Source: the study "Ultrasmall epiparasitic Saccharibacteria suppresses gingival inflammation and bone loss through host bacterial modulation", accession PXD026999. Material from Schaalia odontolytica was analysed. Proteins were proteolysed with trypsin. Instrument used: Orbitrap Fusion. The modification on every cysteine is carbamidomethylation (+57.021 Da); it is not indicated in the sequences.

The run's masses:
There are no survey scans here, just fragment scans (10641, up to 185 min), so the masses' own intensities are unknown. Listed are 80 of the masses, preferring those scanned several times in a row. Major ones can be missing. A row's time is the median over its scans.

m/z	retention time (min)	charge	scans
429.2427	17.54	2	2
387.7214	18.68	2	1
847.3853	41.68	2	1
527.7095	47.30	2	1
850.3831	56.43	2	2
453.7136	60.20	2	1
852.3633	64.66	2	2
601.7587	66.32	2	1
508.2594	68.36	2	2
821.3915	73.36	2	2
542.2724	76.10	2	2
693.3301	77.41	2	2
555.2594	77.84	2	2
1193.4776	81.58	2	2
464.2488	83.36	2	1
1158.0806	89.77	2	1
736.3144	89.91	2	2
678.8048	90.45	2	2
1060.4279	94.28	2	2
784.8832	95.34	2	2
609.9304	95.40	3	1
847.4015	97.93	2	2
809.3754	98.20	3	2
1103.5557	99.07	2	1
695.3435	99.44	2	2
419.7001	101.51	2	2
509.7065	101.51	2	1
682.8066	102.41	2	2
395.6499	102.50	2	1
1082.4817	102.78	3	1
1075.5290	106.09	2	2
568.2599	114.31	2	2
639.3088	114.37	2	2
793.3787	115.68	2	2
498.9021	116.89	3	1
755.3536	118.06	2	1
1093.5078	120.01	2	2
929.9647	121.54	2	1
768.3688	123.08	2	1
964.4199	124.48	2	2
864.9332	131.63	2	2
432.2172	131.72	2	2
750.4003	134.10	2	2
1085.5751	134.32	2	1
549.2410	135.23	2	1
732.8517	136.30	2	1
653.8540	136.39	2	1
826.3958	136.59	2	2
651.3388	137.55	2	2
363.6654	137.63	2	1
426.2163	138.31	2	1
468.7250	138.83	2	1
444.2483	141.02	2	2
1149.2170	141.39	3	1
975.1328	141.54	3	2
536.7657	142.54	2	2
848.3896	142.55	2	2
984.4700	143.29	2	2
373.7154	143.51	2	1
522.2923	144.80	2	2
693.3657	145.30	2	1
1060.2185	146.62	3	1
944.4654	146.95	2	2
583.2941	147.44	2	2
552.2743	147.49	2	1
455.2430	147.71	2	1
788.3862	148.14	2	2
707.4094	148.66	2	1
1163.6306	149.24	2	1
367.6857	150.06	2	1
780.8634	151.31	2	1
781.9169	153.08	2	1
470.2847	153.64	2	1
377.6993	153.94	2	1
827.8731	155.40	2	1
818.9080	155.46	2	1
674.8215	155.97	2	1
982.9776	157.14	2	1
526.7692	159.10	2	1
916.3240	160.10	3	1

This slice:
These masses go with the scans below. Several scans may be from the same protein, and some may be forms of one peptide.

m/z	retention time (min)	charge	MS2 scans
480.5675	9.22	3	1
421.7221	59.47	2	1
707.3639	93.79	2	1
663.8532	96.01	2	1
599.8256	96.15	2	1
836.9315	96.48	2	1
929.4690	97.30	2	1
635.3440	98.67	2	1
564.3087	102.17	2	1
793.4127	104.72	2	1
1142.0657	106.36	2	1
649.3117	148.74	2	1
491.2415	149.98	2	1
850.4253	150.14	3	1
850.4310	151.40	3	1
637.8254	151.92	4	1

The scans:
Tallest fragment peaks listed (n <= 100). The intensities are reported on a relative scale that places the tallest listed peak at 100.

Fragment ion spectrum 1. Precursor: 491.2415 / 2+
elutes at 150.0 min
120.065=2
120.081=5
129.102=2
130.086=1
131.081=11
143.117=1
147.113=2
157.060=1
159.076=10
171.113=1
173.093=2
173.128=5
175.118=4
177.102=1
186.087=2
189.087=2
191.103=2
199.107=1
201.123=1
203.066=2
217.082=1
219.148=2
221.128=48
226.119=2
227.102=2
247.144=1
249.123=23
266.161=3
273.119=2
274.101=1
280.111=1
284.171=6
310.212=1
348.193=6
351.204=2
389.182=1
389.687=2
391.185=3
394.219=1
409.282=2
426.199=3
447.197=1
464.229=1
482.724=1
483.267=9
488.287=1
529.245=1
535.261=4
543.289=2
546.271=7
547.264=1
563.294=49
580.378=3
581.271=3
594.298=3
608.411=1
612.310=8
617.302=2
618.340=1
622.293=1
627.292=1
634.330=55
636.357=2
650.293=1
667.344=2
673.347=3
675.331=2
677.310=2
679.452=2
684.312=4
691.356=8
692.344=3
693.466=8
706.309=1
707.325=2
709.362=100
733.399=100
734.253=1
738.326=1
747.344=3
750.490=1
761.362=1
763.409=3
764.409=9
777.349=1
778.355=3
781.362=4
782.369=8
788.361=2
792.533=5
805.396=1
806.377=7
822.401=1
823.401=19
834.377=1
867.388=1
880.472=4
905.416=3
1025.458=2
Ion assignments:
  147.113 y(1)
  284.171 y(2)
  483.267 y(4)
  612.310 y(5)
  709.362 y(6)
  823.401 y(7)
  159.076 b(2)
  273.119 b(3)
  129.102 y(1)-H2O
  130.086 y(1)-NH3
  266.161 y(2)-H2O
  394.219 y(3)-H2O
  594.298 y(5)-H2O
  691.356 y(6)-H2O
  805.396 y(7)-H2O
  806.377 y(7)-NH3
  131.081 a(2)
  482.724 precursor-NH3²⁺
  426.199 internal-PEAQ
Top candidate: SANPEAQHK - 99%
Source protein: Extracellular solute-binding protein (FOC40_02760, A0A857A5Y4)

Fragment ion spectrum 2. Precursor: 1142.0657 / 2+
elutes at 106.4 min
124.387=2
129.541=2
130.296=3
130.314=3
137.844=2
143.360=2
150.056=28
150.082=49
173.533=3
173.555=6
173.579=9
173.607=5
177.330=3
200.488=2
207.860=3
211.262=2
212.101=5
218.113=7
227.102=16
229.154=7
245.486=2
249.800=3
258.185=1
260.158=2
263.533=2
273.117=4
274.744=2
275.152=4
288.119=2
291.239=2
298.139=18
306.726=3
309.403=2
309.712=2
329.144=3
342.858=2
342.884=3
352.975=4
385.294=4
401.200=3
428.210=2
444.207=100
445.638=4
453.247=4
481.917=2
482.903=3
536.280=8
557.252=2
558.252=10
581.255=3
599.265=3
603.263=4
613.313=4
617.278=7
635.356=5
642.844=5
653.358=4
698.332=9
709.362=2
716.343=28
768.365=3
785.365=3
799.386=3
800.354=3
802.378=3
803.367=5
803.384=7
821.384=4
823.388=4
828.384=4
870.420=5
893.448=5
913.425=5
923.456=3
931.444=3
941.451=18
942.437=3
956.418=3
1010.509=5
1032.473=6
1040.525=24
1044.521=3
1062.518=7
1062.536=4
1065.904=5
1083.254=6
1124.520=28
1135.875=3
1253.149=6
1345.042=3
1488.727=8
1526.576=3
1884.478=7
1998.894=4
Ion assignments:
  218.113 y(2)
  444.207 y(4)
  558.252 y(5)
  1032.473 y(11)
  453.247 b(6)
  653.358 b(8)
  1010.509 b(12)
  329.144 y(3)-H2O
  536.280 b(7)-H2O
  635.356 b(8)-H2O
  893.448 b(11)-H2O
  273.117 internal-SAN
  298.139 internal-PEA
Top candidate: GPAGAVTVGNSVVAAGSTASANPEAQ - 90%
Source protein: Extracellular solute-binding protein (FOC40_02760, A0A857A5Y4)

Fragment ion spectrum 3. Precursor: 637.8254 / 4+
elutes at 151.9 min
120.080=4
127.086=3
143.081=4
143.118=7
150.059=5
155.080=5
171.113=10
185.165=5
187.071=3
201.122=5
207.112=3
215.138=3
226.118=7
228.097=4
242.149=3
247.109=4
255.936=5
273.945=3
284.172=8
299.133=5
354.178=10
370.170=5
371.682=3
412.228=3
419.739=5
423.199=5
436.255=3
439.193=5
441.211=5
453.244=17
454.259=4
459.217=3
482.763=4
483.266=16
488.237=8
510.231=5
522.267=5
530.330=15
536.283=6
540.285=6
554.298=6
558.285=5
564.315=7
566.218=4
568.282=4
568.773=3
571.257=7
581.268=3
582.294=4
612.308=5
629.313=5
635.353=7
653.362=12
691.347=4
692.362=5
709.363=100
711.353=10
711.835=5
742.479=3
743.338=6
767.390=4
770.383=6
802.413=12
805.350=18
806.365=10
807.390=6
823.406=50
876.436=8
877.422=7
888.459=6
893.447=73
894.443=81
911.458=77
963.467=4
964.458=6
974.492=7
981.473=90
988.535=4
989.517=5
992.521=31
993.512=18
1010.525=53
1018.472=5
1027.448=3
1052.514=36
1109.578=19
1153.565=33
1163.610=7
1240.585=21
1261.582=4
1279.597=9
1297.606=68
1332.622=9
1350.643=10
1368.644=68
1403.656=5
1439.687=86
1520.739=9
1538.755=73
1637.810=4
Against scan 2, the neutral mass is about 265.16 Da heavier. The peaks in common include that scan's b(6), b(8) and b(12). Moved by the same mass: scan 2's y(2) to 483.266 (y(4) here), y(4) to 709.363 (y(6) here), y(5) to 823.406 (y(7) here), y(11) to 1297.606 (y(13) here).
Ion assignments:
  284.172 y(2)
  412.228 y(3)
  483.266 y(4)
  612.308 y(5)
  709.363 y(6)
  823.406 y(7)
  894.443 y(8)
  981.473 y(9)
  1052.514 y(10)
  1153.565 y(11)
  1240.585 y(12)
  1297.606 y(13)
  1368.644 y(14)
  1439.687 y(15)
  1538.755 y(16)
  1637.810 y(17)
  155.080 b(2)
  226.118 b(3)
  354.178 b(5)
  453.244 b(6)
  554.298 b(7)
  653.362 b(8)
  911.458 b(11)
  1010.525 b(12)
  1109.578 b(13)
  691.347 y(6)-H2O
  806.365 y(7)-NH3
  876.436 y(8)-H2O
  877.422 y(8)-NH3
  963.467 y(9)-H2O
  964.458 y(9)-NH3
  568.282 y(11)-H2O²⁺
  568.773 y(11)-NH3²⁺
  1279.597 y(13)-H2O
  1350.643 y(14)-H2O
  711.353 y(15)-H2O²⁺
  711.835 y(15)-NH3²⁺
  1520.739 y(16)-H2O
  536.283 b(7)-H2O
  635.353 b(8)-H2O
  692.362 b(9)-H2O
  807.390 b(10)-NH3
  893.447 b(11)-H2O
  992.521 b(12)-H2O
  993.512 b(12)-NH3
  1163.610 b(14)-NH3
  127.086 a(2)
  143.081 internal-AA
  143.118 internal-AV-CO
  171.113 internal-AV
  201.122 internal-VT
  242.149 internal-VAA
  370.170 internal-SANP
Top candidate: GPAGAVTVGNSVVAAGSTASANPEAQHK - 98%
Source protein: Extracellular solute-binding protein (FOC40_02760, A0A857A5Y4)

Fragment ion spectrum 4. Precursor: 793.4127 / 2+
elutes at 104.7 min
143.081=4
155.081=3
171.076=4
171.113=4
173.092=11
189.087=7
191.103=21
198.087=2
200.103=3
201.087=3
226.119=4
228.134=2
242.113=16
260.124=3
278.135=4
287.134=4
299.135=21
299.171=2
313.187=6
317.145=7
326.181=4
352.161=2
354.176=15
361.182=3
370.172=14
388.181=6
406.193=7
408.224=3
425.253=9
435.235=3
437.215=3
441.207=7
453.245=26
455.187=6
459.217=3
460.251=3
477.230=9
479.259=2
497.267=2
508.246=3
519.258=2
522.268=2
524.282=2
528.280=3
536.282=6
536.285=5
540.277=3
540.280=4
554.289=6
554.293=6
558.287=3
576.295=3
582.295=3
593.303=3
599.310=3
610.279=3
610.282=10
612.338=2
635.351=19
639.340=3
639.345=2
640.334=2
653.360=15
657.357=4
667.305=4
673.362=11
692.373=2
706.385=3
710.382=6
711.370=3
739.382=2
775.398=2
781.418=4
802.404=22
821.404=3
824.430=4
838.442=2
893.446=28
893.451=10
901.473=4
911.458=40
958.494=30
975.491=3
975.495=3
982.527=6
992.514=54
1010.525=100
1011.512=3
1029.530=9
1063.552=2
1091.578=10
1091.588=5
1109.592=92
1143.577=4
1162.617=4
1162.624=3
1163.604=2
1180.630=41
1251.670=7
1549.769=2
Compared with scan 2, the neutral mass is about 697.31 Da lighter. The peaks in common include scan 2's b(6), b(8) and b(12).
Ion assignments:
  191.103 y(2)
  278.135 y(3)
  406.193 y(5)
  477.230 y(6)
  576.295 y(7)
  155.081 b(2)
  226.119 b(3)
  354.176 b(5)
  453.245 b(6)
  554.293 b(7)
  653.360 b(8)
  710.382 b(9)
  824.430 b(10)
  911.458 b(11)
  1010.525 b(12)
  1109.592 b(13)
  1180.630 b(14)
  1251.670 b(15)
  173.092 y(2)-H2O
  260.124 y(3)-H2O
  317.145 y(4)-H2O
  388.181 y(5)-H2O
  459.217 y(6)-H2O
  558.287 y(7)-H2O
  657.357 y(8)-H2O
  435.235 b(6)-H2O
  536.282 b(7)-H2O
  635.351 b(8)-H2O
  692.373 b(9)-H2O
  893.446 b(11)-H2O
  992.514 b(12)-H2O
  1091.588 b(13)-H2O
  1162.624 b(14)-H2O
  1163.604 b(14)-NH3
  326.181 a(5)
  425.253 a(6)
  982.527 a(12)
  143.081 internal-AA
  171.076 internal-ST-H2O
  171.113 internal-AV
  189.087 internal-ST
  200.103 internal-AGA
  228.134 internal-GAV
  287.134 internal-AAGS
  299.171 internal-AGAV
Top candidate: GPAGAVTVGNSVVAAGSTA - 99%
Source protein: Extracellular solute-binding protein (FOC40_02760, A0A857A5Y4)

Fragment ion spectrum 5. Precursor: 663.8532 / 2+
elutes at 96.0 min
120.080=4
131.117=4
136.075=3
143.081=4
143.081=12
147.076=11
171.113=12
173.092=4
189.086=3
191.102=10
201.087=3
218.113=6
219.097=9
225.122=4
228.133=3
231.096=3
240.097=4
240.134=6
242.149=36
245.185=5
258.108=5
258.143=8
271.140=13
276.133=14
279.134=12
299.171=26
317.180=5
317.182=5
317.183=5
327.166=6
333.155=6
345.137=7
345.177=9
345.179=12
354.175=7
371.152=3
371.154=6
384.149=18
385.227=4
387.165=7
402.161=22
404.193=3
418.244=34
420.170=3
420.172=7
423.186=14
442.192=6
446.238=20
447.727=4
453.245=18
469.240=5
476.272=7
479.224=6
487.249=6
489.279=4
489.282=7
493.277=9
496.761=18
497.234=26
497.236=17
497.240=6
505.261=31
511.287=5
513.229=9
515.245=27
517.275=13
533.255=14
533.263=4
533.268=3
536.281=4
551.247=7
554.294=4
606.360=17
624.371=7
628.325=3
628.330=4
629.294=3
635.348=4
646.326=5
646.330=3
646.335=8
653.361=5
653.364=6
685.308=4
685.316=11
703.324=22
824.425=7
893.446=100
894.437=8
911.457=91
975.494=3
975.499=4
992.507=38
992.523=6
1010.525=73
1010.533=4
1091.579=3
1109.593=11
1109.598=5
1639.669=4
Compared with scan 4, the neutral mass is about 259.12 Da lighter. Recurring here: that scan's b(5), b(6), b(7), b(8), b(10), b(11), b(12) and b(13). Shifted by that mass: scan 4's y(5) to 147.076 (y(2) here), y(6) to 218.113 (y(3) here), y(7) to 317.182 (y(4) here).
Ion assignments:
  147.076 y(2)
  218.113 y(3)
  317.182 y(4)
  354.175 b(5)
  453.245 b(6)
  554.294 b(7)
  653.361 b(8)
  824.425 b(10)
  911.457 b(11)
  1010.525 b(12)
  1109.593 b(13)
  299.171 y(4)-H2O
  536.281 b(7)-H2O
  635.348 b(8)-H2O
  893.446 b(11)-H2O
  894.437 b(11)-NH3
  992.523 b(12)-H2O
  1091.579 b(13)-H2O
  228.133 internal-GAV
  240.134 internal-TVG-H2O
  242.149 internal-VAA
  258.143 internal-TVG
  271.140 internal-VGN
Top candidate: GPAGAVTVGNSVVAAG - 95%
Source protein: Extracellular solute-binding protein (FOC40_02760, A0A857A5Y4)

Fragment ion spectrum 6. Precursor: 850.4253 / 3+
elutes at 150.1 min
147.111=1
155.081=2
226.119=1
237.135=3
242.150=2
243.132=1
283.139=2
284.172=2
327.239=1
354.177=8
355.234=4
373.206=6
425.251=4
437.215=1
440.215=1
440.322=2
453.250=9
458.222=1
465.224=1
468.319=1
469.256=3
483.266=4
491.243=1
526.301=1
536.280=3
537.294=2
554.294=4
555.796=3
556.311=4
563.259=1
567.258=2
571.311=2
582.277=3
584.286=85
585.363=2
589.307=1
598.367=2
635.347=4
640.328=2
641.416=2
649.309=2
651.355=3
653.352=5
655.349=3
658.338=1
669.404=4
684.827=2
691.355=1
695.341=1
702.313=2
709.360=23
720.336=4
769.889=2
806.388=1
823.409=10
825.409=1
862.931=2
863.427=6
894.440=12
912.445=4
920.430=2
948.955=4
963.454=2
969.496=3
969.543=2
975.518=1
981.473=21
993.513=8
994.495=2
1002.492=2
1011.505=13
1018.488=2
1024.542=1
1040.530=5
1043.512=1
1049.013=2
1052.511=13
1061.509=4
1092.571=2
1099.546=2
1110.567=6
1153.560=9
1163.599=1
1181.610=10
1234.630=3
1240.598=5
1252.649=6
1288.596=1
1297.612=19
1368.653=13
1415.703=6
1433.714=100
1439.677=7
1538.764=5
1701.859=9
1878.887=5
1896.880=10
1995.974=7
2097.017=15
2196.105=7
Compared with scan 3, this peptide measures about 0.98 Da heavier. Recurring here: that scan's y(9), y(10), y(11), y(12), y(13), y(14), y(15) and y(16). Moved by the same mass: scan 3's b(11) to 912.445, b(12) to 1011.505, b(13) to 1110.567.
Ion assignments:
  147.111 y(1)
  284.172 y(2)
  483.266 y(4)
  709.360 y(6)
  823.409 y(7)
  894.440 y(8)
  981.473 y(9)
  491.243 y(9)²⁺
  1052.511 y(10)
  1153.560 y(11)
  1240.598 y(12)
  1297.612 y(13)
  649.309 y(13)²⁺
  1368.653 y(14)
  684.827 y(14)²⁺
  1439.677 y(15)
  720.336 y(15)²⁺
  1538.764 y(16)
  769.889 y(16)²⁺
  862.931 y(18)²⁺
  920.430 y(19)²⁺
  1896.880 y(20)
  948.955 y(20)²⁺
  1995.974 y(21)
  2097.017 y(22)
  1049.013 y(22)²⁺
  2196.105 y(23)
  155.081 b(2)
  226.119 b(3)
  283.139 b(4)
  354.177 b(5)
  453.250 b(6)
  554.294 b(7)
  653.352 b(8)
  825.409 b(10)
  912.445 b(11)
  1011.505 b(12)
  1110.567 b(13)
  1181.610 b(14)
  1252.649 b(15)
  691.355 y(6)-H2O
  806.388 y(7)-NH3
  963.454 y(9)-H2O
  1878.887 y(20)-H2O
  536.280 b(7)-H2O
  635.347 b(8)-H2O
  993.513 b(12)-H2O
  994.495 b(12)-NH3
  1092.571 b(13)-H2O
  1163.599 b(14)-H2O
  1234.630 b(15)-H2O
  425.251 a(6)
  526.301 a(7)
  242.150 internal-VAA
  563.259 internal-PEAQH
Top candidate: GPAGAVTVGN[Deamidated]SVVAAGSTASANPEAQHK - 98%
Source protein: Extracellular solute-binding protein (FOC40_02760, A0A857A5Y4)

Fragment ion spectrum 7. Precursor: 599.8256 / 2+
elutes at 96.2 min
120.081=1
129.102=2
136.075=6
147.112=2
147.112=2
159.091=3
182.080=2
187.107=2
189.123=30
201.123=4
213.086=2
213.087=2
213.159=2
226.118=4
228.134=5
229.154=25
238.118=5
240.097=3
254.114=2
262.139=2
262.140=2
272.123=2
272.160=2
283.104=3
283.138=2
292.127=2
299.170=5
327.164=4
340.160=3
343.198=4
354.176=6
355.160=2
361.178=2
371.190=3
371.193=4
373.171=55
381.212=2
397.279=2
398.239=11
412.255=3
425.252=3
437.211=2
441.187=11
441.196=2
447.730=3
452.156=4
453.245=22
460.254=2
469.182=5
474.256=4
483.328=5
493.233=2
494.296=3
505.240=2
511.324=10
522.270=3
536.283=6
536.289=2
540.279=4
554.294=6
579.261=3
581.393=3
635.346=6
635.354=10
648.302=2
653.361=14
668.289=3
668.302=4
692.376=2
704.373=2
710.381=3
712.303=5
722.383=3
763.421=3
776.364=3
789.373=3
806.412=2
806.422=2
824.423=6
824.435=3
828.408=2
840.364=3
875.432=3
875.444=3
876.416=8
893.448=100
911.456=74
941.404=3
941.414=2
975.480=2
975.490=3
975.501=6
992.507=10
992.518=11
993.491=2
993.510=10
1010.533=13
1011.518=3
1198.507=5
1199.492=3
Compared with scan 5, the neutral mass is about 128.06 Da lighter. Recurring here: that scan's b(5), b(6), b(7), b(8), b(10), b(11) and b(12). Shifted by that mass: that scan's y(4) to 189.123 (y(2) here).
Ion assignments:
  189.123 y(2)
  226.118 b(3)
  283.138 b(4)
  354.176 b(5)
  453.245 b(6)
  554.294 b(7)
  653.361 b(8)
  710.381 b(9)
  824.423 b(10)
  911.456 b(11)
  1010.533 b(12)
  536.283 b(7)-H2O
  635.354 b(8)-H2O
  692.376 b(9)-H2O
  806.412 b(10)-H2O
  893.448 b(11)-H2O
  992.518 b(12)-H2O
  993.491 b(12)-NH3
  425.252 a(6)
  187.107 internal-SV
  201.123 internal-VT
  228.134 internal-GAV
  272.160 internal-AVT
  299.170 internal-AGAV
Top candidate: GPAGAVTVGNSVVA - 99%
Source protein: Extracellular solute-binding protein (FOC40_02760, A0A857A5Y4)

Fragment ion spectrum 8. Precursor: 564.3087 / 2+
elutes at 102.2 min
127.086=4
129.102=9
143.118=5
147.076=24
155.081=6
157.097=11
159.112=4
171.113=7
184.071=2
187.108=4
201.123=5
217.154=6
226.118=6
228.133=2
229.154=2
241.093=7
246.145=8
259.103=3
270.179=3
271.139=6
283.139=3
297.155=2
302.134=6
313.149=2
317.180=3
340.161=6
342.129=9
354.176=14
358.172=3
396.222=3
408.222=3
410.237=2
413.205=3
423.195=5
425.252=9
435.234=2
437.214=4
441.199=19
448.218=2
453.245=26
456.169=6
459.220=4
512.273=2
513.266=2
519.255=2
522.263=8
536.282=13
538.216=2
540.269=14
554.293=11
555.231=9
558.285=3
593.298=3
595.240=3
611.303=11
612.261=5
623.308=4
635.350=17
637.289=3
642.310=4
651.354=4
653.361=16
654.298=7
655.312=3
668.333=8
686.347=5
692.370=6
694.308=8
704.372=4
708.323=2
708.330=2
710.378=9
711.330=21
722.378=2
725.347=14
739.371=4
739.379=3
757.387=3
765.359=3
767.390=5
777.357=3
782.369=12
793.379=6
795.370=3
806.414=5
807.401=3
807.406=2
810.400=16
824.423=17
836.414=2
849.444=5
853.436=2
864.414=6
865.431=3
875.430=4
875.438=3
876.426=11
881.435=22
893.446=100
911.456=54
Against scan 7, this peptide measures about 71.03 Da lighter. Recurring here: that scan's b(4), b(5), b(6), b(7), b(8), b(9), b(10) and b(11).
Ion assignments:
  217.154 y(2)
  155.081 b(2)
  226.118 b(3)
  283.139 b(4)
  354.176 b(5)
  453.245 b(6)
  554.293 b(7)
  653.361 b(8)
  710.378 b(9)
  824.423 b(10)
  911.456 b(11)
  435.234 b(6)-H2O
  536.282 b(7)-H2O
  635.350 b(8)-H2O
  692.370 b(9)-H2O
  806.414 b(10)-H2O
  807.401 b(10)-NH3
  893.446 b(11)-H2O
  127.086 a(2)
  425.252 a(6)
  129.102 internal-VG-CO
  143.118 internal-AV-CO
  157.097 internal-VG
  159.112 internal-SV-CO
  171.113 internal-AV
  187.108 internal-SV
  201.123 internal-VT
  228.133 internal-GAV
  241.093 internal-GNS-H2O
  259.103 internal-GNS
  271.139 internal-VGN
  297.155 internal-PAGA
  358.172 internal-VGNS
  396.222 internal-PAGAV
Top candidate: GPAGAVTVGNSVV - 98%
Source protein: Extracellular solute-binding protein (FOC40_02760, A0A857A5Y4)

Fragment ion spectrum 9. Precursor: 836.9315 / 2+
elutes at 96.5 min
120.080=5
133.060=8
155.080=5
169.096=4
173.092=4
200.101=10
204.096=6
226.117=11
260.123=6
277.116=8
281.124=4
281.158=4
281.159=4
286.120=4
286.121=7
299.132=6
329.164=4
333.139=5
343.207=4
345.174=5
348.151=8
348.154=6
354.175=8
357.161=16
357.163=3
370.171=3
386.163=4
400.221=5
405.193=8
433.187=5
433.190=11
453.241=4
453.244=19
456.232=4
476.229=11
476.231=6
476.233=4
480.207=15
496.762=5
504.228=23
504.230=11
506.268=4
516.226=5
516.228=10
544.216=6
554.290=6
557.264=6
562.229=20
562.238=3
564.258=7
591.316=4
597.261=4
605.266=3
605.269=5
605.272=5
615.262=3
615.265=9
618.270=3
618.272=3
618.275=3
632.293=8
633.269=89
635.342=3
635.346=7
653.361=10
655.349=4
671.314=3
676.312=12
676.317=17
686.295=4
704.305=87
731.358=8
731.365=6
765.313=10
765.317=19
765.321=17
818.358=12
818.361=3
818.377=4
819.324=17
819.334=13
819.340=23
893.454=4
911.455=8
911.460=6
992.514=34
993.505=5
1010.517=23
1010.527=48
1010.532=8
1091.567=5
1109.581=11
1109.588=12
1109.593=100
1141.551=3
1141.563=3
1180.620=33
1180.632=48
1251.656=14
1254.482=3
Compared with scan 4, the neutral mass is about 87.04 Da heavier. Shared peaks include scan 4's b(6), b(7), b(8), b(11), b(12), b(13), b(14) and b(15). Shifted by that mass: scan 4's y(6) to 564.258 (y(7) here).
Ion assignments:
  564.258 y(7)
  155.080 b(2)
  226.117 b(3)
  354.175 b(5)
  453.244 b(6)
  554.290 b(7)
  653.361 b(8)
  911.460 b(11)
  1010.527 b(12)
  1109.593 b(13)
  1180.632 b(14)
  1251.656 b(15)
  260.123 y(3)-H2O
  635.346 b(8)-H2O
  893.454 b(11)-H2O
  992.514 b(12)-H2O
  993.505 b(12)-NH3
  1091.567 b(13)-H2O
  200.101 internal-AGA
Top candidate: GPAGAVTVGNSVVAAGSTAS - 99%
Source protein: Extracellular solute-binding protein (FOC40_02760, A0A857A5Y4)

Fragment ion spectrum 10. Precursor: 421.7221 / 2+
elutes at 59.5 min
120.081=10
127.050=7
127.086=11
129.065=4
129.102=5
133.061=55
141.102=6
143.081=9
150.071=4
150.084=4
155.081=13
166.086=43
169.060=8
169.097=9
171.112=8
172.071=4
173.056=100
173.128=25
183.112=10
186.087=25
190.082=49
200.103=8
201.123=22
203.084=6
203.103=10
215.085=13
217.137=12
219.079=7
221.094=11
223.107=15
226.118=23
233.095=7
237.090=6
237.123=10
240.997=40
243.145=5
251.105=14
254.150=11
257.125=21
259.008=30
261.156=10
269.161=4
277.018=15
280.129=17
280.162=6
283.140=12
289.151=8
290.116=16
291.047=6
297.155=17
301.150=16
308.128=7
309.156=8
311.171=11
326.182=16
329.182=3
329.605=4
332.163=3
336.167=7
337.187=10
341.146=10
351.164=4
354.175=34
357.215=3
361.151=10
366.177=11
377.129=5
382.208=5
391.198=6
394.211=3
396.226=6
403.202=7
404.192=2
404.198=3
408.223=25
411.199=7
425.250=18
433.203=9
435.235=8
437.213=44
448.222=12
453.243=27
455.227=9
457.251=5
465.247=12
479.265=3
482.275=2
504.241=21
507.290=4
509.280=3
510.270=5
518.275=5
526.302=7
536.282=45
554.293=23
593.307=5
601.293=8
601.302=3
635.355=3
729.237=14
Against scan 8, the neutral mass is about 285.17 Da lighter. Recurring here: that scan's b(2), b(3), b(4), b(5), b(6) and b(7).
Ion assignments:
  133.061 y(1)
  190.082 y(2)
  289.151 y(3)
  155.081 b(2)
  226.118 b(3)
  283.140 b(4)
  354.175 b(5)
  453.243 b(6)
  554.293 b(7)
  172.071 y(2)-H2O
  173.056 y(2)-NH3
  336.167 b(5)-H2O
  435.235 b(6)-H2O
  536.282 b(7)-H2O
  635.355 b(8)-H2O
  127.086 a(2)
  326.182 a(5)
  425.250 a(6)
  200.103 internal-AGA
  297.155 internal-PAGA
  329.182 internal-GAVT
  357.215 internal-VTVG
  396.226 internal-PAGAV
Top candidate: GPAGAVTVGN - 99%
Source protein: Extracellular solute-binding protein (FOC40_02760, A0A857A5Y4)

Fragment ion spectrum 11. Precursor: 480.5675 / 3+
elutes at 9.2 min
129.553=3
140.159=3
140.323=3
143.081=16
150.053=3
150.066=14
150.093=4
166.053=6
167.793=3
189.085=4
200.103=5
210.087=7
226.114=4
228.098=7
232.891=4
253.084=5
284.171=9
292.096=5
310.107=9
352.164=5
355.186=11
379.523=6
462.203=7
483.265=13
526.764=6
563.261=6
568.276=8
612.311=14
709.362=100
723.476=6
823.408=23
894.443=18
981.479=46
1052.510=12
Compared with scan 1, this peptide measures about 458.21 Da heavier. Shared peaks include that scan's y(2), y(4), y(5), y(6) and y(7).
Ion assignments:
  284.171 y(2)
  483.265 y(4)
  612.311 y(5)
  709.362 y(6)
  355.186 y(6)²⁺
  823.408 y(7)
  894.443 y(8)
  981.479 y(9)
  1052.510 y(10)
  526.764 y(10)²⁺
  143.081 b(2)
  200.103 b(3)
  568.276 y(11)-H2O²⁺
  189.085 internal-ST
  563.261 internal-PEAQH
Top candidate: AAGSTASANPEAQHK - 99%
Source protein: Extracellular solute-binding protein (FOC40_02760, A0A857A5Y4)

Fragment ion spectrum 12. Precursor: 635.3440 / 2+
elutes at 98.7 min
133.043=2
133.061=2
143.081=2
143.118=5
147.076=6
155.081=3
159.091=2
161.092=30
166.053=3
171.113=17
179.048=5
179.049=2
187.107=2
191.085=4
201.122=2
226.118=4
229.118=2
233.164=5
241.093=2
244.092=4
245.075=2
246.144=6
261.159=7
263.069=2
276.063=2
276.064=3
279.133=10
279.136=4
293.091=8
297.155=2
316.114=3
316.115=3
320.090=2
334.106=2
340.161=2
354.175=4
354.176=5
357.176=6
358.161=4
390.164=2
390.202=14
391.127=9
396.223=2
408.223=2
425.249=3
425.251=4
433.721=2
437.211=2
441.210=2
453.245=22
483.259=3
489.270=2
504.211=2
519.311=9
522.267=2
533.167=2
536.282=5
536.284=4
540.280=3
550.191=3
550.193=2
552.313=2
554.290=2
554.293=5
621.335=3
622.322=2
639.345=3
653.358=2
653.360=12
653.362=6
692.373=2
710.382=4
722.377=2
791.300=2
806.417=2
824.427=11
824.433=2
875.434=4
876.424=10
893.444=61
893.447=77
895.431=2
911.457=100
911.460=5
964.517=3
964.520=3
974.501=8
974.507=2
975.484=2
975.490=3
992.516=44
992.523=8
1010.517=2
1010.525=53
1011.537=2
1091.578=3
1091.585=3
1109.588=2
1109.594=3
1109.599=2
Relative to scan 5, the neutral mass is about 57.02 Da lighter. The peaks in common include scan 5's b(5), b(6), b(7), b(8), b(10), b(11), b(12) and b(13). Moved by the same mass: scan 5's y(3) to 161.092 (y(2) here).
Ion assignments:
  161.092 y(2)
  155.081 b(2)
  226.118 b(3)
  354.176 b(5)
  453.245 b(6)
  554.293 b(7)
  653.362 b(8)
  710.382 b(9)
  824.427 b(10)
  911.457 b(11)
  1010.525 b(12)
  1109.594 b(13)
  143.081 y(2)-H2O
  536.282 b(7)-H2O
  692.373 b(9)-H2O
  806.417 b(10)-H2O
  893.447 b(11)-H2O
  992.516 b(12)-H2O
  1091.585 b(13)-H2O
  425.249 a(6)
  143.118 internal-AV-CO
  171.113 internal-AV
  187.107 internal-SV
  201.122 internal-VT
  297.155 internal-PAGA
  396.223 internal-PAGAV
  1011.537 b(12) 13C
Top candidate: GPAGAVTVGNSVVAA - 98%
Source protein: Extracellular solute-binding protein (FOC40_02760, A0A857A5Y4)

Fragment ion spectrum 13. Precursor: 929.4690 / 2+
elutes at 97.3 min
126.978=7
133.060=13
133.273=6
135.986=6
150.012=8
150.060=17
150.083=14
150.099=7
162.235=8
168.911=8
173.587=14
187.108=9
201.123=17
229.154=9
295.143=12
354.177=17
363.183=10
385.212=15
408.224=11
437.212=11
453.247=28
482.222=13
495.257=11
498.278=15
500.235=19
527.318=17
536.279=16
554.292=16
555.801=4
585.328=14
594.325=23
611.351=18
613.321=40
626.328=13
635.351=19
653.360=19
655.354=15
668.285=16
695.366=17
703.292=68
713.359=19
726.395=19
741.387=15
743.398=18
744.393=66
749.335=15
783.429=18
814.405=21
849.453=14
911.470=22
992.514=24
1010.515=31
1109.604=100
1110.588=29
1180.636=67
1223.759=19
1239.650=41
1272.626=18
Against scan 9, the neutral mass is about 185.08 Da heavier. Recurring here: scan 9's b(5), b(6), b(7), b(8), b(11), b(12), b(13) and b(14). Shifted by that mass: scan 9's y(7) to 749.335 (y(9) here).
Ion assignments:
  133.060 y(1)
  749.335 y(9)
  354.177 b(5)
  453.247 b(6)
  554.292 b(7)
  653.360 b(8)
  911.470 b(11)
  1010.515 b(12)
  1109.604 b(13)
  1180.636 b(14)
  536.279 b(7)-H2O
  635.351 b(8)-H2O
  992.514 b(12)-H2O
Top candidate: GPAGAVTVGNSVVAAGSTASAN - 90%
Source protein: Extracellular solute-binding protein (FOC40_02760, A0A857A5Y4)

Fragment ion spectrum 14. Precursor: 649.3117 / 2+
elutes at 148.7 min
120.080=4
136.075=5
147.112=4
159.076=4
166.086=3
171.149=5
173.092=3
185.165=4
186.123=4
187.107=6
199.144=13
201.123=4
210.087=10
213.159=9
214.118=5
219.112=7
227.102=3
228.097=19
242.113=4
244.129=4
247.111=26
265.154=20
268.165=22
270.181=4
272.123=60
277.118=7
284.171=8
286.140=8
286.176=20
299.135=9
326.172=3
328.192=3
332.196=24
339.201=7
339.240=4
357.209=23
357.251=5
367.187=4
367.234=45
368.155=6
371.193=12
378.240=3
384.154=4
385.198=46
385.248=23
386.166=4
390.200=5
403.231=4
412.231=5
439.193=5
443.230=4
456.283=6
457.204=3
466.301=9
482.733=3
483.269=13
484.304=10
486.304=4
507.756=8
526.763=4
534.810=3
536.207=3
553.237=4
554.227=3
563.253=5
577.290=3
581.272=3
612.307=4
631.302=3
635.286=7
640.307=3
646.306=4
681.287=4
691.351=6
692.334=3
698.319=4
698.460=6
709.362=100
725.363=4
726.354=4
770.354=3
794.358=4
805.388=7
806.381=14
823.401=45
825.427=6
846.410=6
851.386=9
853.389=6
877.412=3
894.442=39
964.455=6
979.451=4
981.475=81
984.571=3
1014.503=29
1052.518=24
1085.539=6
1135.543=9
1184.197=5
Compared with scan 11, this peptide measures about 142.07 Da lighter. Shared peaks include scan 11's y(4), y(5), y(6), y(7), y(8), y(9), y(10) and y(10)²⁺.
Ion assignments:
  147.112 y(1)
  284.171 y(2)
  412.231 y(3)
  483.269 y(4)
  612.307 y(5)
  709.362 y(6)
  823.401 y(7)
  894.442 y(8)
  981.475 y(9)
  1052.518 y(10)
  526.763 y(10)²⁺
  577.290 y(11)²⁺
  691.351 y(6)-H2O
  692.334 y(6)-NH3
  805.388 y(7)-H2O
  806.381 y(7)-NH3
  877.412 y(8)-NH3
  964.455 y(9)-NH3
  482.733 y(9)-NH3²⁺
  1135.543 y(11)-H2O
  228.097 b(3)-H2O
  299.135 b(4)-H2O
  386.166 b(5)-H2O
  457.204 b(6)-H2O
  640.307 precursor-H2O²⁺
  563.253 internal-PEAQH
Top candidate: GSTASANPEAQHK - 99%
Source protein: Extracellular solute-binding protein (FOC40_02760, A0A857A5Y4)

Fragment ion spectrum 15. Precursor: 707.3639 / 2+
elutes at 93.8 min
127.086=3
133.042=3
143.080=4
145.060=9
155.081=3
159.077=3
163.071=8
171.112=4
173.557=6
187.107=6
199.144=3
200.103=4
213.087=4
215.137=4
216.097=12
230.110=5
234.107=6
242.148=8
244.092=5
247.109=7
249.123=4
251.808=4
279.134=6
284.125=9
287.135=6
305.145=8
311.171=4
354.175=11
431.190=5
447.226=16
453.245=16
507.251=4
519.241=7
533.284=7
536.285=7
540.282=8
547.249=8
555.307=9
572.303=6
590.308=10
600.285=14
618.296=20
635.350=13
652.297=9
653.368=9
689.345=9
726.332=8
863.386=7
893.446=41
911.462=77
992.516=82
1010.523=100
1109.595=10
Compared with scan 5, the neutral mass is about 87.02 Da heavier. Shared peaks include scan 5's b(5), b(6), b(8), b(11), b(12) and b(13).
Ion assignments:
  163.071 y(2)
  234.107 y(3)
  305.145 y(4)
  590.308 y(7)
  155.081 b(2)
  354.175 b(5)
  453.245 b(6)
  653.368 b(8)
  911.462 b(11)
  1010.523 b(12)
  1109.595 b(13)
  145.060 y(2)-H2O
  216.097 y(3)-H2O
  287.135 y(4)-H2O
  572.303 y(7)-H2O
  536.285 b(7)-H2O
  635.350 b(8)-H2O
  893.446 b(11)-H2O
  992.516 b(12)-H2O
  127.086 a(2)
  143.080 internal-AA
  171.112 internal-AV
  187.107 internal-SV
  199.144 internal-VV
  200.103 internal-AGA
  242.148 internal-VAA
Top candidate: GPAGAVTVGNSVVAAGS - 90%
Source protein: Extracellular solute-binding protein (FOC40_02760, A0A857A5Y4)

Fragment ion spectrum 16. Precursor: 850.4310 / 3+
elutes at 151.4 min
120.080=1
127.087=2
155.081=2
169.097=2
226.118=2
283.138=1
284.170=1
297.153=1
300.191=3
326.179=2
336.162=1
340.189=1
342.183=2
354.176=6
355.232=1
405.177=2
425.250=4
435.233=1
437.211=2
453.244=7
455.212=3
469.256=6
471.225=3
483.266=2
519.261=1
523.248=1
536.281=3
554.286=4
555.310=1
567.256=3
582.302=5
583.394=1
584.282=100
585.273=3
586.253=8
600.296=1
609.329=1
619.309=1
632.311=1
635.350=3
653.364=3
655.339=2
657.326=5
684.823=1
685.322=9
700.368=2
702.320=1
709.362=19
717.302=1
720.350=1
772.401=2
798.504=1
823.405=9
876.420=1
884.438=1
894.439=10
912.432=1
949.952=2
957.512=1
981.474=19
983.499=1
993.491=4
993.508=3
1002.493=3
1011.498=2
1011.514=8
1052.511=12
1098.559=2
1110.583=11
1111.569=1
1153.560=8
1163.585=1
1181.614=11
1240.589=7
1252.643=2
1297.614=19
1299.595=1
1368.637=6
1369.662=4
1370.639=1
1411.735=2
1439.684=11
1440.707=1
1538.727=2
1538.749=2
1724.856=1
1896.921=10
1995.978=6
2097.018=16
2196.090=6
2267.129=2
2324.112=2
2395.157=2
The same precursor as scan 6. The peaks in common include scan 6's y(14), y(14)²⁺, y(15), y(15)²⁺, y(16), y(21), y(22) and y(23).
Ion assignments:
  284.170 y(2)
  483.266 y(4)
  709.362 y(6)
  823.405 y(7)
  894.439 y(8)
  981.474 y(9)
  1052.511 y(10)
  1153.560 y(11)
  1240.589 y(12)
  1297.614 y(13)
  1368.637 y(14)
  684.823 y(14)²⁺
  1439.684 y(15)
  720.350 y(15)²⁺
  1538.749 y(16)
  1724.856 y(18)
  1896.921 y(20)
  1995.978 y(21)
  2097.018 y(22)
  2196.090 y(23)
  1098.559 y(23)²⁺
  2267.129 y(24)
  2324.112 y(25)
  2395.157 y(26)
  155.081 b(2)
  226.118 b(3)
  283.138 b(4)
  354.176 b(5)
  453.244 b(6)
  554.286 b(7)
  653.364 b(8)
  912.432 b(11)
  1011.514 b(12)
  1110.583 b(13)
  1181.614 b(14)
  1252.643 b(15)
  876.420 y(8)-H2O
  336.162 b(5)-H2O
  435.233 b(6)-H2O
  536.281 b(7)-H2O
  635.350 b(8)-H2O
  993.508 b(12)-H2O
  127.087 a(2)
  326.179 a(5)
  425.250 a(6)
  169.097 internal-PA
  297.153 internal-PAGA
  300.191 internal-VTV
Top candidate: GPAGAVTVGN[Deamidated]SVVAAGSTASANPEAQHK - 85%
Source protein: Extracellular solute-binding protein (FOC40_02760, A0A857A5Y4)

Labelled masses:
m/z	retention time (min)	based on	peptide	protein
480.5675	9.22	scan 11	AAGSTASANPEAQHK	Extracellular solute-binding protein (A0A857A5Y4)
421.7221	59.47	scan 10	GPAGAVTVGN	Extracellular solute-binding protein (A0A857A5Y4)
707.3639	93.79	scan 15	GPAGAVTVGNSVVAAGS	Extracellular solute-binding protein (A0A857A5Y4)
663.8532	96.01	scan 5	GPAGAVTVGNSVVAAG	Extracellular solute-binding protein (A0A857A5Y4)
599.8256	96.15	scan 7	GPAGAVTVGNSVVA	Extracellular solute-binding protein (A0A857A5Y4)
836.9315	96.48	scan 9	GPAGAVTVGNSVVAAGSTAS	Extracellular solute-binding protein (A0A857A5Y4)
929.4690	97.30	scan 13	GPAGAVTVGNSVVAAGSTASAN	Extracellular solute-binding protein (A0A857A5Y4)
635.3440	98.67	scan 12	GPAGAVTVGNSVVAA	Extracellular solute-binding protein (A0A857A5Y4)
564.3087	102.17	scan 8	GPAGAVTVGNSVV	Extracellular solute-binding protein (A0A857A5Y4)
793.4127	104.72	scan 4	GPAGAVTVGNSVVAAGSTA	Extracellular solute-binding protein (A0A857A5Y4)
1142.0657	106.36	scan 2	GPAGAVTVGNSVVAAGSTASANPEAQ	Extracellular solute-binding protein (A0A857A5Y4)
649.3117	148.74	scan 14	GSTASANPEAQHK	Extracellular solute-binding protein (A0A857A5Y4)
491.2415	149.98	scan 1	SANPEAQHK	Extracellular solute-binding protein (A0A857A5Y4)
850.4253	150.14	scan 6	GPAGAVTVGN[Deamidated]SVVAAGSTASANPEAQHK	Extracellular solute-binding protein (A0A857A5Y4)
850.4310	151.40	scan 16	GPAGAVTVGN[Deamidated]SVVAAGSTASANPEAQHK	Extracellular solute-binding protein (A0A857A5Y4)
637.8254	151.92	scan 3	GPAGAVTVGNSVVAAGSTASANPEAQHK	Extracellular solute-binding protein (A0A857A5Y4)

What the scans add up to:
- Scans 1, 2, 3, 4, 5, 6, 7, 8, 9, 10, 11, 12, 13, 14, 15 and 16: 14 peptides of Extracellular solute-binding protein (FOC40_02760, A0A857A5Y4). These scans cover residues 314-341 of its 440 residues.